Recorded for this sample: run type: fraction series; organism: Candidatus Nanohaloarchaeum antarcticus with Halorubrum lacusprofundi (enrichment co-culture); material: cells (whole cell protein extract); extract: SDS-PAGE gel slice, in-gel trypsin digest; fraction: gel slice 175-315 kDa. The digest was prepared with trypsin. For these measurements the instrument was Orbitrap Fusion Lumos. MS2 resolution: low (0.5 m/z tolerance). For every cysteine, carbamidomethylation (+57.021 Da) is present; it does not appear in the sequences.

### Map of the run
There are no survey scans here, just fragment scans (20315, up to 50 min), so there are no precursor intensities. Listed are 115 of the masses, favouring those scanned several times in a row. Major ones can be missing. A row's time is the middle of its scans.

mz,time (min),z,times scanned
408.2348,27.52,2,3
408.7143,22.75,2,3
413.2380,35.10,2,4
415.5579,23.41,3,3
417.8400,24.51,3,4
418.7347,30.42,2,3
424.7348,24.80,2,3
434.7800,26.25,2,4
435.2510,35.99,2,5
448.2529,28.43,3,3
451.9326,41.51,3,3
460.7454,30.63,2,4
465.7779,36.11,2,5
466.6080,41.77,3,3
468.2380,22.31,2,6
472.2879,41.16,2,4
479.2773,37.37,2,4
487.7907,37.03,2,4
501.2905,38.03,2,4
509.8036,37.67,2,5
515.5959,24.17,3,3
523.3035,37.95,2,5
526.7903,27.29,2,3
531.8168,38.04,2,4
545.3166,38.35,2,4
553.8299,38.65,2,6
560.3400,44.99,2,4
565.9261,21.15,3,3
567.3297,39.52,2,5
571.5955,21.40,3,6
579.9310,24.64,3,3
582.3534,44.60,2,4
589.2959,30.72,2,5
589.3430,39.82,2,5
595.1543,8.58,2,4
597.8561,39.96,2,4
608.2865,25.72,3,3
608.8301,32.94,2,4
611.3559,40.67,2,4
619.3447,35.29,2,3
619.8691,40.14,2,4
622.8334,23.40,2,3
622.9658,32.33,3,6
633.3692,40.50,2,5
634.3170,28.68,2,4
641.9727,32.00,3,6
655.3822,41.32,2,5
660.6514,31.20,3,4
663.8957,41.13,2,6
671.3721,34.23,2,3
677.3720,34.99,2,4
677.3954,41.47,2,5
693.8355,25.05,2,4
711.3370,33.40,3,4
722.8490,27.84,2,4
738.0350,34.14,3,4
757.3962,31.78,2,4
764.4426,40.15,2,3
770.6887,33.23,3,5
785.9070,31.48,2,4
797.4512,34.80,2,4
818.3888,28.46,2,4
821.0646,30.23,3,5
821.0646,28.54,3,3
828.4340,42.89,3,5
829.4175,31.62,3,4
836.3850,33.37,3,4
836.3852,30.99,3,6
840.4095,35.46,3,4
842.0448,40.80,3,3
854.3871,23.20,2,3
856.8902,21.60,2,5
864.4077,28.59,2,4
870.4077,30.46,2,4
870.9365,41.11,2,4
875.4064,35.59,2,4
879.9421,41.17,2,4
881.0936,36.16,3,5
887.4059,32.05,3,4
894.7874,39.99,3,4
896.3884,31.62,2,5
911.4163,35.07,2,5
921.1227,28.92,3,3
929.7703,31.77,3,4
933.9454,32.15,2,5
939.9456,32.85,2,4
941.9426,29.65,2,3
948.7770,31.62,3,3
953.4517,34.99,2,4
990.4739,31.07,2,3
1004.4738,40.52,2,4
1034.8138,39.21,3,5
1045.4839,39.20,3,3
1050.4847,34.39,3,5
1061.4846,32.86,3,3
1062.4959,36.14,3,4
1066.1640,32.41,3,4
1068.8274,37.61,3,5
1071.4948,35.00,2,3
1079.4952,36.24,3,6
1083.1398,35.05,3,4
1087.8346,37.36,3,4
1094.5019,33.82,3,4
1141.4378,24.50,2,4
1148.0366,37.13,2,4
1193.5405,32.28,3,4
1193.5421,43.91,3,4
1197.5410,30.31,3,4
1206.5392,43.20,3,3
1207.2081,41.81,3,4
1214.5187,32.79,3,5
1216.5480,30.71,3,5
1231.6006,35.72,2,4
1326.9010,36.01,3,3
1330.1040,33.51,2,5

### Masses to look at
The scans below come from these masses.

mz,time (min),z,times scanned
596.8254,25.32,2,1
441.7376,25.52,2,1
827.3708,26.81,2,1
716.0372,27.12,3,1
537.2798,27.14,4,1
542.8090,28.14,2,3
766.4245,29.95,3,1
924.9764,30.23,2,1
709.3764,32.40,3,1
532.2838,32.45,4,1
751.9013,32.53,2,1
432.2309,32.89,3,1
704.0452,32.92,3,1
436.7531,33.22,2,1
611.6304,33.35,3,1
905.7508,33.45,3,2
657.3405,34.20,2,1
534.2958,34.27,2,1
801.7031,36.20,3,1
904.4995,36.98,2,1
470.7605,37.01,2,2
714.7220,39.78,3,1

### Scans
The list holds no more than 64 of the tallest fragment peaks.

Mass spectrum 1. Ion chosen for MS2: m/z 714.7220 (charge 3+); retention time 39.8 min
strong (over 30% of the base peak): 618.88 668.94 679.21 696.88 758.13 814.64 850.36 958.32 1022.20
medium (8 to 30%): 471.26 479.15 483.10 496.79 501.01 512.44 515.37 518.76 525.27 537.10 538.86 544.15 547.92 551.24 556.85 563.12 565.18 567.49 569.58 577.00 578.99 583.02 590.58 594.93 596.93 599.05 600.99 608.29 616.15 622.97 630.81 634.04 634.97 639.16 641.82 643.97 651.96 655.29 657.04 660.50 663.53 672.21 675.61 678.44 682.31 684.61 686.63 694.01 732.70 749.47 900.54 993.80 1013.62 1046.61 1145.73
Sequence: VGADTALQQIVQTVKEAQSR
Assignment confidence: secure, 99%
What each peak is:
mz,ion
515.37,b6
663.53,b13^2+
694.01,y12^2+
758.13,y13^2+
814.64,y14^2+
850.36,y15^2+
900.54,y16^2+ or y8-18
958.32,y17^2+
993.80,y18^2+
1022.20,y19^2+
1046.61,y9
1145.73,y10

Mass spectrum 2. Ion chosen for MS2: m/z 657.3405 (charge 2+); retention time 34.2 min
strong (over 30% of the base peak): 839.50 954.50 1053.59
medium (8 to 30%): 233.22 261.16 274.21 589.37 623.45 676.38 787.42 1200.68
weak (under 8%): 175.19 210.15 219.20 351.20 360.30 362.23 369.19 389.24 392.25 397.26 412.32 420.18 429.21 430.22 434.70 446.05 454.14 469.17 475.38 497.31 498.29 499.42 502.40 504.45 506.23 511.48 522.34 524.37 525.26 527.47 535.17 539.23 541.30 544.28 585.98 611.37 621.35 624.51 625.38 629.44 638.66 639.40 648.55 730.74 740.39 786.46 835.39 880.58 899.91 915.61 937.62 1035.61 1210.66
Sequence: IFVDYSSLDVR
Assignment confidence: secure, 99%
What each peak is:
mz,ion
175.19,y1
233.22,a2
261.16,b2
274.21,y2
360.30,b3
389.24,y3
475.38,b4
502.40,y4
527.47,y9^2+
589.37,y5
676.38,y6
839.50,y7
954.50,y8
1035.61,y9-18
1053.59,y9
1200.68,y10

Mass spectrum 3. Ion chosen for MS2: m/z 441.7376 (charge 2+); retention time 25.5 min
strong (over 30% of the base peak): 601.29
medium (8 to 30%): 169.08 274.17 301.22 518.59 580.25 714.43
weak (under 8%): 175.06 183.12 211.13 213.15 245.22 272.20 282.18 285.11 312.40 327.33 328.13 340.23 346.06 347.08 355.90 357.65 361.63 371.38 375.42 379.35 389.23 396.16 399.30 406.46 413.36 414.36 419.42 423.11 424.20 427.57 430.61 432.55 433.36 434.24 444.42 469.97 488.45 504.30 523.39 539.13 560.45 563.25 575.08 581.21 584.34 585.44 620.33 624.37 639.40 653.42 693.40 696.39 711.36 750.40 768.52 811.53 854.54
Sequence: APLPDDVR
Assignment confidence: secure, 99%
What each peak is:
mz,ion
169.08,b2
175.06,y1
274.17,y2
282.18,b3
301.22,y5^2+
379.35,b4
389.23,y3
504.30,y4
601.29,y5
696.39,y6-18
714.43,y6
811.53,y7

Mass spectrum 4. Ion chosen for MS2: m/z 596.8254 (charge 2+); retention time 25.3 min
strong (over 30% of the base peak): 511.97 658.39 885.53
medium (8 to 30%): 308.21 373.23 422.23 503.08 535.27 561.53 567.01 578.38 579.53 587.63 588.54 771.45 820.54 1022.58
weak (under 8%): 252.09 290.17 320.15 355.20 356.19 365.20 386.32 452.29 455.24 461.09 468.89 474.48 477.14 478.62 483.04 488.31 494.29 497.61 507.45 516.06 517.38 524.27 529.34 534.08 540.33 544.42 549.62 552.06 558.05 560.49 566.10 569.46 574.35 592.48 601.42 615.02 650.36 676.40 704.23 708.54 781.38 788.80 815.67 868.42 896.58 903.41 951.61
Sequence: AVHNIGLDTPR
Assignment confidence: secure, 99%
What each peak is:
mz,ion
290.17,b3-18
308.21,b3
355.20,y3-18
356.19,y3-17
373.23,y3
422.23,b4
488.31,y4
511.97,y9^2+
517.38,b5-18
535.27,b5
561.53,y10^2+
574.35,b6-18
587.63,prec-18^2+
592.48,b6
601.42,y5
658.39,y6
771.45,y7
820.54,b8
885.53,y8
1022.58,y9

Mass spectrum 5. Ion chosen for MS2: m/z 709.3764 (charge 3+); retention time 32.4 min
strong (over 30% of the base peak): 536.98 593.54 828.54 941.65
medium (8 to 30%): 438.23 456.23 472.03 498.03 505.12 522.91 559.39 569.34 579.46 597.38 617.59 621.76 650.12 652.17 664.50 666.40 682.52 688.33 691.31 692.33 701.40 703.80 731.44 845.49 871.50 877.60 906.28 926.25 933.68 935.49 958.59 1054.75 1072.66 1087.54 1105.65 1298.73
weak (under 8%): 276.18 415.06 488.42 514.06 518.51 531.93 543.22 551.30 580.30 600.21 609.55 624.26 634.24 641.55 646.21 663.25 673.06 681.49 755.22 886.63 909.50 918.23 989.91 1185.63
Sequence: M[+15.9949]KDNITTDHIIPATADILK
Assignment confidence: secure, 99%
What each peak is:
mz,ion
276.18,b2
415.06,y8^2+
488.42,y4
536.98,b9^2+
559.39,y5
579.46,y16^3+ or b16-18^3+
593.54,b10^2+
650.12,b11^2+
701.40,b6-18
731.44,y7
755.22,y14^2+
828.54,y8
877.60,b16^2+
926.25,y17^2+
935.49,b8
941.65,y9
1054.75,y10
1072.66,b9
1185.63,b10
1298.73,b11

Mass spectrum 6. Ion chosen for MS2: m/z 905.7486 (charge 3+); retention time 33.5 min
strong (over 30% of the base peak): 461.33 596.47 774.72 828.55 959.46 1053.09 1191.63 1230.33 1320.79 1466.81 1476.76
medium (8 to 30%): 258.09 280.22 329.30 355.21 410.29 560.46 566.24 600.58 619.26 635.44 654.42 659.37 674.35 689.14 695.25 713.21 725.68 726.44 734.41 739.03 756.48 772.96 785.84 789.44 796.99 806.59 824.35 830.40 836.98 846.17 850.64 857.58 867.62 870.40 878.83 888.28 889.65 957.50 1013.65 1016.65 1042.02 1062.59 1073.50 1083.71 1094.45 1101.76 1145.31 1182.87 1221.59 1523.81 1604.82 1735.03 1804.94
Sequence: EQPAGEWLAEQGVEPHEFNTYGAR
Assignment confidence: secure, 99%
What each peak is:
mz,ion
258.09,b2
355.21,b3
596.47,y10^2+
739.03,y13^2+
828.55,y7
867.62,y15^2+
957.50,y8
959.46,y17^2+
1094.45,y9
1191.63,y10
1221.59,b11-18
1320.79,y11
1476.76,y13
1604.82,y14
1804.94,y16

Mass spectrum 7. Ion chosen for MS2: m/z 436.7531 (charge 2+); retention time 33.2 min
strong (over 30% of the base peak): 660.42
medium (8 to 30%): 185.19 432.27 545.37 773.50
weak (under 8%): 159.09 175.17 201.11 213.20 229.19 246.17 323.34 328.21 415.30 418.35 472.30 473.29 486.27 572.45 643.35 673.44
Sequence: VIDIWAR
Assignment confidence: secure, 99%
What each peak is:
mz,ion
159.09,immonium W
175.17,y1
185.19,a2
213.20,b2
246.17,y2
328.21,b3
415.30,y3-17
432.27,y3
545.37,y4
643.35,y5-17
660.42,y5
773.50,y6

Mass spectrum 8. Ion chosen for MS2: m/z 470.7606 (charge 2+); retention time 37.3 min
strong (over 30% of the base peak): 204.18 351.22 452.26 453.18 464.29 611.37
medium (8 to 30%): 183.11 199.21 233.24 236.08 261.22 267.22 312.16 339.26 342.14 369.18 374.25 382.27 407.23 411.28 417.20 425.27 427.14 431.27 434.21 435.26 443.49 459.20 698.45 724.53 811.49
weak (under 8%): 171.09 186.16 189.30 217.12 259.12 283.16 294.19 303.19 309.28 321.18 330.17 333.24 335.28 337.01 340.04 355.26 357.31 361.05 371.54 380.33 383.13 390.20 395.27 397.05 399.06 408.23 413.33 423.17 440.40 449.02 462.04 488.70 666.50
Sequence: ESLFIFGK
Assignment confidence: secure, 99%
What each peak is:
mz,ion
186.16,y2-18
204.18,y2
217.12,b2
312.16,b3-18
330.17,b3
333.24,y3-18
351.22,y3
459.20,b4-18
464.29,y4
611.37,y5
724.53,y6
811.49,y7

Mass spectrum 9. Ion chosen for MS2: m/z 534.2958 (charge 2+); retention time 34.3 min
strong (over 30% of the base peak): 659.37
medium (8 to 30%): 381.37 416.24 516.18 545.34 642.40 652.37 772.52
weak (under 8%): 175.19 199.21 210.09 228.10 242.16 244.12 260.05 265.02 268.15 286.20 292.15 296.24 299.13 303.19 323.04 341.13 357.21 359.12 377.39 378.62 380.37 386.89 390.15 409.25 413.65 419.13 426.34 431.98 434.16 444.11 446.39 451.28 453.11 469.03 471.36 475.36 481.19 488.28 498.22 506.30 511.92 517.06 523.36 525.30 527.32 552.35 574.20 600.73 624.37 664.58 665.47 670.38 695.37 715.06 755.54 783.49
Sequence: [-17.0265]-QALINEIQR
Assignment confidence: secure, 99%
What each peak is:
mz,ion
175.19,y1
268.15,a3
286.20,y2-17
296.24,b3
303.19,y2
381.37,a4
386.89,y6^2+
409.25,b4
416.24,y3
506.30,b5-17
523.36,b5
527.32,y4-18
545.34,y4
642.40,y5-17
652.37,b6
659.37,y5
772.52,y6

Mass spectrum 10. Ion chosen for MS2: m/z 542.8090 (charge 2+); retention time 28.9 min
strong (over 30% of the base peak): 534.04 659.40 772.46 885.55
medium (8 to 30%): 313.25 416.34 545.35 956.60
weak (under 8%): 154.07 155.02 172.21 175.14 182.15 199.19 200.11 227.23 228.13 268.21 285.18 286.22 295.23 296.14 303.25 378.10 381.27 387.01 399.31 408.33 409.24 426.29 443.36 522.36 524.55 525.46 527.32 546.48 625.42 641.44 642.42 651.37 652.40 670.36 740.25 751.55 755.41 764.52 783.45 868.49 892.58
Relative to scan 9, this peptide measures about 17.03 Da heavier. Shared peaks include scan 9's y1, y2, y3, y4, y5, y6 and y6^2+. Shifted by that mass: that scan's b3 to 313.25, b4 to 426.29.
Sequence: QALINEIQR
Assignment confidence: secure, 99%
What each peak is:
mz,ion
172.21,a2
175.14,y1
182.15,b2-18
200.11,b2
295.23,b3-18
303.25,y2
313.25,b3
387.01,y6^2+
408.33,b4-18
416.34,y3
426.29,b4
534.04,prec-18^2+
545.35,y4
546.48,y4 isotope
642.42,y5-17
651.37,b6-18
652.40,b6-17
659.40,y5
755.41,y6-17
772.46,y6
885.55,y7
956.60,y8

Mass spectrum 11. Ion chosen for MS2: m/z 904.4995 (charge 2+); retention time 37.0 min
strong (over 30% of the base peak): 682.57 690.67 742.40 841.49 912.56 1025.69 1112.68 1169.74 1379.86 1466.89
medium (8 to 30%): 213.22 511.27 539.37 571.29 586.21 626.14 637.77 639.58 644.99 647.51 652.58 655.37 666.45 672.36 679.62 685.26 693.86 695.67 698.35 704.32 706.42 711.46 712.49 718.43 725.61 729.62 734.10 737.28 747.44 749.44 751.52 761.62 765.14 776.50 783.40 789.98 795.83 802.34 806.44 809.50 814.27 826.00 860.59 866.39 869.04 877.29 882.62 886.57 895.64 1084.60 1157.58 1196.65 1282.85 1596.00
Sequence: VLESPLGSLAVGNPIADR
Assignment confidence: secure, 99%
What each peak is:
mz,ion
213.22,b2
571.29,y5
639.58,b6
690.67,y14^2+
734.10,y15^2+
742.40,y7
783.40,b8
841.49,y8
895.64,prec-18^2+
912.56,y9
1025.69,y10
1112.68,y11
1169.74,y12
1282.85,y13
1379.86,y14
1466.89,y15
1596.00,y16

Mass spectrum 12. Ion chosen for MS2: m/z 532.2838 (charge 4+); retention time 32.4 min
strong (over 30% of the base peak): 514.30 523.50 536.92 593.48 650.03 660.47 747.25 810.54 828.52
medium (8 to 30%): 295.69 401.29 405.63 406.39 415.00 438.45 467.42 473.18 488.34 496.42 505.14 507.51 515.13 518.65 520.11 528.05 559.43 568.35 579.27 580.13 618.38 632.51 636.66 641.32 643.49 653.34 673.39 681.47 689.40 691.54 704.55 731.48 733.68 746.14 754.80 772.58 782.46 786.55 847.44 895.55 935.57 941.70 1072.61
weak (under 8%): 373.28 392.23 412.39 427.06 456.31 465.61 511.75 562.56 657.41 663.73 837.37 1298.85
The same neutral mass as scan 5, in a different charge state and at about the same time. The peaks in common include scan 5's b11, b11^2+, y4, y5, y7, y8, y8^2+ and y9.
Sequence: M[+15.9949]KDNITTDHIIPATADILK
Assignment confidence: secure, 99%
What each peak is:
mz,ion
373.28,y3
415.00,y8^2+
488.34,y4
505.14,b4
523.50,b14^3+
536.92,b9^2+
559.43,y5
593.48,b10^2+
618.38,b5
650.03,b11^2+
660.47,y6
689.40,b12-18^2+
704.55,y13^2+
731.48,y7
746.14,y14-18^2+
810.54,y8-18
828.52,y8
935.57,b8
941.70,y9
1072.61,b9
1298.85,b11

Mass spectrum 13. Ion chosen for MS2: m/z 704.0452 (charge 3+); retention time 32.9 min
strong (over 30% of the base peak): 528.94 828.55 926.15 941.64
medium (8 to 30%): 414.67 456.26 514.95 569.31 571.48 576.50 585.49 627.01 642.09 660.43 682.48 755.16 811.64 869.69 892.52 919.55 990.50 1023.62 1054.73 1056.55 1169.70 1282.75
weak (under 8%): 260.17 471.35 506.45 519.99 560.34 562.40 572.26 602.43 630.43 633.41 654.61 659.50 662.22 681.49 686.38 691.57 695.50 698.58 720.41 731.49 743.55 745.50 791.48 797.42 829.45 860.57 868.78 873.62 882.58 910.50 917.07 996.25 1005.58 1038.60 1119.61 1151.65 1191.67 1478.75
Relative to scan 12, the neutral mass is about 15.99 Da lighter. Recurring here: that scan's y6, y7, y8, y8^2+ and y9. Shifted by that mass, divided by the ion's charge: that scan's b5 to 602.43, b8 to 919.55, b9 to 1056.55, b9^2+ to 528.94, b10^2+ to 585.49.
Sequence: MKDNITTDHIIPATADILK
Assignment confidence: secure, 99%
What each peak is:
mz,ion
414.67,y8^2+
528.94,b9^2+
576.50,b10-18^2+
585.49,b10^2+
602.43,b5
642.09,b11^2+
660.43,y6
681.49,b12-18^2+
686.38,b6-17
695.50,y13-18^2+
731.49,y7
755.16,y14^2+
811.64,y15^2+
828.55,y8
829.45,y8 isotope
868.78,y16^2+
869.69,b16^2+
919.55,b8
926.15,b17^2+ or y17^2+
941.64,y9
990.50,y18^2+
1038.60,b9-18
1054.73,y10
1056.55,b9
1151.65,b10-18
1169.70,b10
1191.67,y11
1282.75,b11

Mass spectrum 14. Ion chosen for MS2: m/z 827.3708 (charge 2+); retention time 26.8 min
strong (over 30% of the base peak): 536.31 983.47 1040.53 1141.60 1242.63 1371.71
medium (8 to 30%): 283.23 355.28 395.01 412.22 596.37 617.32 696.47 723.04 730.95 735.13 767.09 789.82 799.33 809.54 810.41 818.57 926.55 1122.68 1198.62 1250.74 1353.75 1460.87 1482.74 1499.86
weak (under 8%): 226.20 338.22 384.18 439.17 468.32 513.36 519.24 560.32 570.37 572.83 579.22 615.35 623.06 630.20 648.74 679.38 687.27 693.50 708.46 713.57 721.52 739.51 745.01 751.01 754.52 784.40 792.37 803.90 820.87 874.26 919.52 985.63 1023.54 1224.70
Sequence: GPQETTGGVMCPTYR
Assignment confidence: secure, 99%
What each peak is:
mz,ion
283.23,b3
338.22,y2
384.18,a4
412.22,b4
439.17,y3
513.36,b5
519.24,y4-17
536.31,y4
596.37,b6-18
679.38,y5-17
696.47,y5
809.54,b9-18
810.41,b9-17 or y6-17
818.57,prec-18^2+
926.55,y7
983.47,y8
1023.54,y9-17
1040.53,y9
1141.60,y10
1198.62,b12-17
1224.70,y11-18
1242.63,y11
1353.75,y12-18
1371.71,y12
1482.74,y13-17
1499.86,y13

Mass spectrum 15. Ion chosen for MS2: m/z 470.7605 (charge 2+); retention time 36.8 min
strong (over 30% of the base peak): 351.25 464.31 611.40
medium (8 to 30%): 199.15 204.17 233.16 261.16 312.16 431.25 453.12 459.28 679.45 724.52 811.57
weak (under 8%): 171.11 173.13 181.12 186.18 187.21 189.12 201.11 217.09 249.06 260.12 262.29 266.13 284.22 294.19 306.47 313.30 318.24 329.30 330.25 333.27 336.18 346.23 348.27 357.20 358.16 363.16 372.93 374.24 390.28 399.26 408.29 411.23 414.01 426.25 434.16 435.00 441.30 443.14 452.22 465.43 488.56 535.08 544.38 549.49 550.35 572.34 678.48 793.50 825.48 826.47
Same precursor as scan 8 and at about the same time. The peaks in common include scan 8's b2, y2, y3, y4, y5, y6 and y7.
Sequence: ESLFIFGK
Assignment confidence: secure, 99%
What each peak is:
mz,ion
186.18,y2-18
189.12,a2
199.15,b2-18
204.17,y2
217.09,b2
312.16,b3-18
333.27,y3-18
351.25,y3
459.28,b4-18
464.31,y4
465.43,y4 isotope
572.34,b5-18
611.40,y5
724.52,y6
793.50,y7-18
811.57,y7

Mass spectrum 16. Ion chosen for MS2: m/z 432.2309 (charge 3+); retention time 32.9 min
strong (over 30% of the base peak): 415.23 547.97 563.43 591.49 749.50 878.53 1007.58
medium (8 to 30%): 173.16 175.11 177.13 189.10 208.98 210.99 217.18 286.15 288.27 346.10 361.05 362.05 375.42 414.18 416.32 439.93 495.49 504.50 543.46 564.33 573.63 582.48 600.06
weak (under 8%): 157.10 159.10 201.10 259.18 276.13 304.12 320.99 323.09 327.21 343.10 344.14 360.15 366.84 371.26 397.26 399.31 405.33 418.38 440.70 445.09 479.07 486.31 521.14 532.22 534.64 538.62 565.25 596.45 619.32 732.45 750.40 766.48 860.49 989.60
Sequence: LSSEEWFKLR
Assignment confidence: secure, 99%
What each peak is:
mz,ion
159.10,immonium W
173.16,a2
175.11,y1
201.10,b2
288.27,y2
375.42,y5^2+
416.32,y3
439.93,y6^2+
495.49,b8-18^2+ or y7-18^2+
504.50,y7^2+ or b8^2+
547.97,y8^2+
563.43,y4
564.33,y4 isotope
582.48,y9-18^2+
591.49,y9^2+
749.50,y5
750.40,y5 isotope
860.49,y6-18
878.53,y6
1007.58,y7

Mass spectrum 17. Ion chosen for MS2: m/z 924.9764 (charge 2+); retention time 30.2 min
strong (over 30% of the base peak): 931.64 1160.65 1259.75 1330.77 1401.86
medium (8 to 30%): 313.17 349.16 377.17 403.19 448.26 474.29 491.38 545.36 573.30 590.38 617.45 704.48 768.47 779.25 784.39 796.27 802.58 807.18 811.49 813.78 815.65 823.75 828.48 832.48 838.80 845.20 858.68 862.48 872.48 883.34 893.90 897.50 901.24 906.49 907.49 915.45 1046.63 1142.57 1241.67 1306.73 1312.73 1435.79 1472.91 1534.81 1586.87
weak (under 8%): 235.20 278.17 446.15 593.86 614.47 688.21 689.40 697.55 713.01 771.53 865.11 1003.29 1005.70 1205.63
Sequence: VYNAAAVNDVQSTELVR
Assignment confidence: secure, 99%
What each peak is:
mz,ion
235.20,a2
349.16,a3
377.17,b3
448.26,b4
491.38,a5
573.30,b6-17
590.38,b6
617.45,y5
689.40,b7
704.48,y6
832.48,y7
931.64,y8
1046.63,y9
1160.65,y10
1259.75,y11
1312.73,y12-18
1330.77,y12
1401.86,y13
1472.91,y14
1586.87,y15

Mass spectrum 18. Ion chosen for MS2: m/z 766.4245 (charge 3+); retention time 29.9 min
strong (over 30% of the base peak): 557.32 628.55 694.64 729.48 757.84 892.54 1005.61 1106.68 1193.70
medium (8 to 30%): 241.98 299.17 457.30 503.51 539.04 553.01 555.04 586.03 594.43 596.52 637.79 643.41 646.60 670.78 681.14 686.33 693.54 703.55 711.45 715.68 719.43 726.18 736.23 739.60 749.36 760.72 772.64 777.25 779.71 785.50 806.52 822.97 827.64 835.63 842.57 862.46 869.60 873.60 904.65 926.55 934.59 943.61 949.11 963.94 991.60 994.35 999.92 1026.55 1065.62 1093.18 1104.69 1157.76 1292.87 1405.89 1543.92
Sequence: no confident match

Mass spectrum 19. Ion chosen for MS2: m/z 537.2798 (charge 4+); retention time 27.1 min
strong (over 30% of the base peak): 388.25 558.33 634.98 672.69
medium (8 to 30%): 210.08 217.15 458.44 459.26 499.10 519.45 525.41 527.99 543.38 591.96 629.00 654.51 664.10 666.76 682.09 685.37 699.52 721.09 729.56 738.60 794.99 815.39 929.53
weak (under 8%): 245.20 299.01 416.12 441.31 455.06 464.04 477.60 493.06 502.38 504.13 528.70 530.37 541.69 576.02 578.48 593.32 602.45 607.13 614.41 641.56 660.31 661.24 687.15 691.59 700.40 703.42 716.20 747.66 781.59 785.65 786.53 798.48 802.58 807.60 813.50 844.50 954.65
Sequence: MLEGREVNKGTEMIVAPGSK
Assignment confidence: secure, 99%
What each peak is:
mz,ion
217.15,a2 or y2-17
245.20,b2
388.25,y4
441.31,y5-18
459.26,y5
558.33,y6
591.96,y17^3+
634.98,y18^3+
672.69,b12^2+ or y19^3+
729.56,b13-18^2+
738.60,b13^2+
794.99,b14^2+
798.48,b7-17
802.58,y8
815.39,b7
844.50,b15^2+
929.53,b8

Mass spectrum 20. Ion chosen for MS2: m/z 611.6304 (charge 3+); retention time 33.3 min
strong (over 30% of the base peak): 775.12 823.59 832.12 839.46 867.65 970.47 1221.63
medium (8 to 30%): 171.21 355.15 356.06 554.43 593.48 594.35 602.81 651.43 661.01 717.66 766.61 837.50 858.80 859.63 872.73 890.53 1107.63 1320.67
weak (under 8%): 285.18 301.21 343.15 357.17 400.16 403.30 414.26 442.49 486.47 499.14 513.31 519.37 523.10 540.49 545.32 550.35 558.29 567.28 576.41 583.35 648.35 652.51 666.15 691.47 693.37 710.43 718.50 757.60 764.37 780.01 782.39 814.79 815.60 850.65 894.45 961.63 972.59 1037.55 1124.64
Sequence: VANDLVNHMGMTFVER
Assignment confidence: secure, 99%
What each peak is:
mz,ion
171.21,b2
285.18,b3
400.16,b4
403.30,y3
513.31,b5
545.32,y9-18^2+
550.35,y4
554.43,y9^2+
594.35,b6-18
651.43,y5
652.51,y5 isotope
661.01,y11^2+
717.66,y12^2+
764.37,y6-18
775.12,y13^2+
782.39,y6
832.12,y14^2+
839.46,y7
858.80,y15-18^2+ or y15-17^2+
867.65,y15^2+
970.47,y8
1107.63,y9
1221.63,y10
1320.67,y11

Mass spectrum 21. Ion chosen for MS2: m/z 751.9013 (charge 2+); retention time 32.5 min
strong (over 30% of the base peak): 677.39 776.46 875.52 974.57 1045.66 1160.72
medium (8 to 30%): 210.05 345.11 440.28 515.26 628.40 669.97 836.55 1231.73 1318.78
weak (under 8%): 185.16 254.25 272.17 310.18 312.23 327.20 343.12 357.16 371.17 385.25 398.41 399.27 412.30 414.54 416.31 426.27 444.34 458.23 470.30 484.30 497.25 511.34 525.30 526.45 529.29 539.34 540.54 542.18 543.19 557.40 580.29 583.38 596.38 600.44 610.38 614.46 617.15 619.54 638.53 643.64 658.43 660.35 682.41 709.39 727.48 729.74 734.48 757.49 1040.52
Sequence: LASADAVVVPGGFGSR
Assignment confidence: secure, 99%
What each peak is:
mz,ion
185.16,b2
254.25,b3-18
272.17,b3
343.12,b4
440.28,b5-18
458.23,b5
511.34,b6-18
529.29,b6
580.29,y6
600.44,a7
610.38,b7-18
628.40,b7
660.35,y7-17
677.39,y7
709.39,b8-18
727.48,b8
776.46,y8
875.52,y9
974.57,y10
1045.66,y11
1160.72,y12
1231.73,y13
1318.78,y14

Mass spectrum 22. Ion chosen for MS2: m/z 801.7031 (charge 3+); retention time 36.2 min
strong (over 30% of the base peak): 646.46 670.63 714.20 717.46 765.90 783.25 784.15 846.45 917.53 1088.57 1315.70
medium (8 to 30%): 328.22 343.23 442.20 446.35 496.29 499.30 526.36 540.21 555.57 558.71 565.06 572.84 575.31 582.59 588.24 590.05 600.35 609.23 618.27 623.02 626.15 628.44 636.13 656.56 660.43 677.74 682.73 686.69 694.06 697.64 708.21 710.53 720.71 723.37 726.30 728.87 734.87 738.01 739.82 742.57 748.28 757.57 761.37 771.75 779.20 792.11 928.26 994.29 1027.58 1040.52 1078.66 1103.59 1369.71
Sequence: AAEAVGFDPDDPDSVAEAAETVAR
Assignment confidence: secure, 99%
What each peak is:
mz,ion
328.22,y3-17
343.23,b4
442.20,b5
446.35,y4
499.30,b6
575.31,y5
628.44,y6-18 or b7-18
646.46,y6
717.46,y7
734.87,b15-18^2+
761.37,b8
846.45,y8
917.53,y9
1088.57,b11
1103.59,y11
1315.70,y13

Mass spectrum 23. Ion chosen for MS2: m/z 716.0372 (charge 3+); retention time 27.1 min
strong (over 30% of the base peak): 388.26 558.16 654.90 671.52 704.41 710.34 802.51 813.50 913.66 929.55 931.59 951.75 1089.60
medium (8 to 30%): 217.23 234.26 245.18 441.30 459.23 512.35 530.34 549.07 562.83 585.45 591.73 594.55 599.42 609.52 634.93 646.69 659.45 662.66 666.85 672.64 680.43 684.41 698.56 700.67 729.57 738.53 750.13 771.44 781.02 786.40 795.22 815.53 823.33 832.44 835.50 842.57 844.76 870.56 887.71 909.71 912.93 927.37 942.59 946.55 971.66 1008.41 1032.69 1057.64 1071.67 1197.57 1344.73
Same neutral mass as scan 19, at another charge and at about the same time. Shared peaks include that scan's b8, b13^2+, b14^2+, b15^2+, y4, y5, y8 and y18^3+.
Sequence: MLEGREVNKGTEMIVAPGSK
Assignment confidence: secure, 99%
What each peak is:
mz,ion
217.23,a2 or y2-17
234.26,y2
245.18,b2
388.26,y4
441.30,y5-18
459.23,y5
549.07,b10-18^2+
558.16,b10^2+
599.42,b11-18^2+
609.52,y12^2+
634.93,y18^3+
671.52,y7
672.64,y7 isotope
710.34,prec-18^3+
729.57,b13-18^2+
738.53,b13^2+
795.22,b14^2+
802.51,y8
815.53,b7
835.50,b15-18^2+
844.76,b15^2+
929.55,b8
931.59,y9
942.59,y18-18^2+
951.75,y18^2+
1008.41,y19^2+
1032.69,y10
1057.64,b9
1071.67,y11-18
1089.60,y11
1344.73,b12

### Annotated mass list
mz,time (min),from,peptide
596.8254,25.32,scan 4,AVHNIGLDTPR
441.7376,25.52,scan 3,APLPDDVR
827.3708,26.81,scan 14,GPQETTGGVMCPTYR
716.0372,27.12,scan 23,MLEGREVNKGTEMIVAPGSK
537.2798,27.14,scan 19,MLEGREVNKGTEMIVAPGSK
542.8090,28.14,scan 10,QALINEIQR
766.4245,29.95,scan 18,unknown
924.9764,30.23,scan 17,VYNAAAVNDVQSTELVR
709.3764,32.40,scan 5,M[+15.9949]KDNITTDHIIPATADILK
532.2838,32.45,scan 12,M[+15.9949]KDNITTDHIIPATADILK
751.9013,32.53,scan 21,LASADAVVVPGGFGSR
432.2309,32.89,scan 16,LSSEEWFKLR
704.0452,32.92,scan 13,MKDNITTDHIIPATADILK
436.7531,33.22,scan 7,VIDIWAR
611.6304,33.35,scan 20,VANDLVNHMGMTFVER
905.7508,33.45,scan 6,EQPAGEWLAEQGVEPHEFNTYGAR
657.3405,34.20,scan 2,IFVDYSSLDVR
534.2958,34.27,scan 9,[-17.0265]-QALINEIQR
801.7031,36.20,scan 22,AAEAVGFDPDDPDSVAEAAETVAR
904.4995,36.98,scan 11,VLESPLGSLAVGNPIADR
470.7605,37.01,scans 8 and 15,ESLFIFGK
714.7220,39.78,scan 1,VGADTALQQIVQTVKEAQSR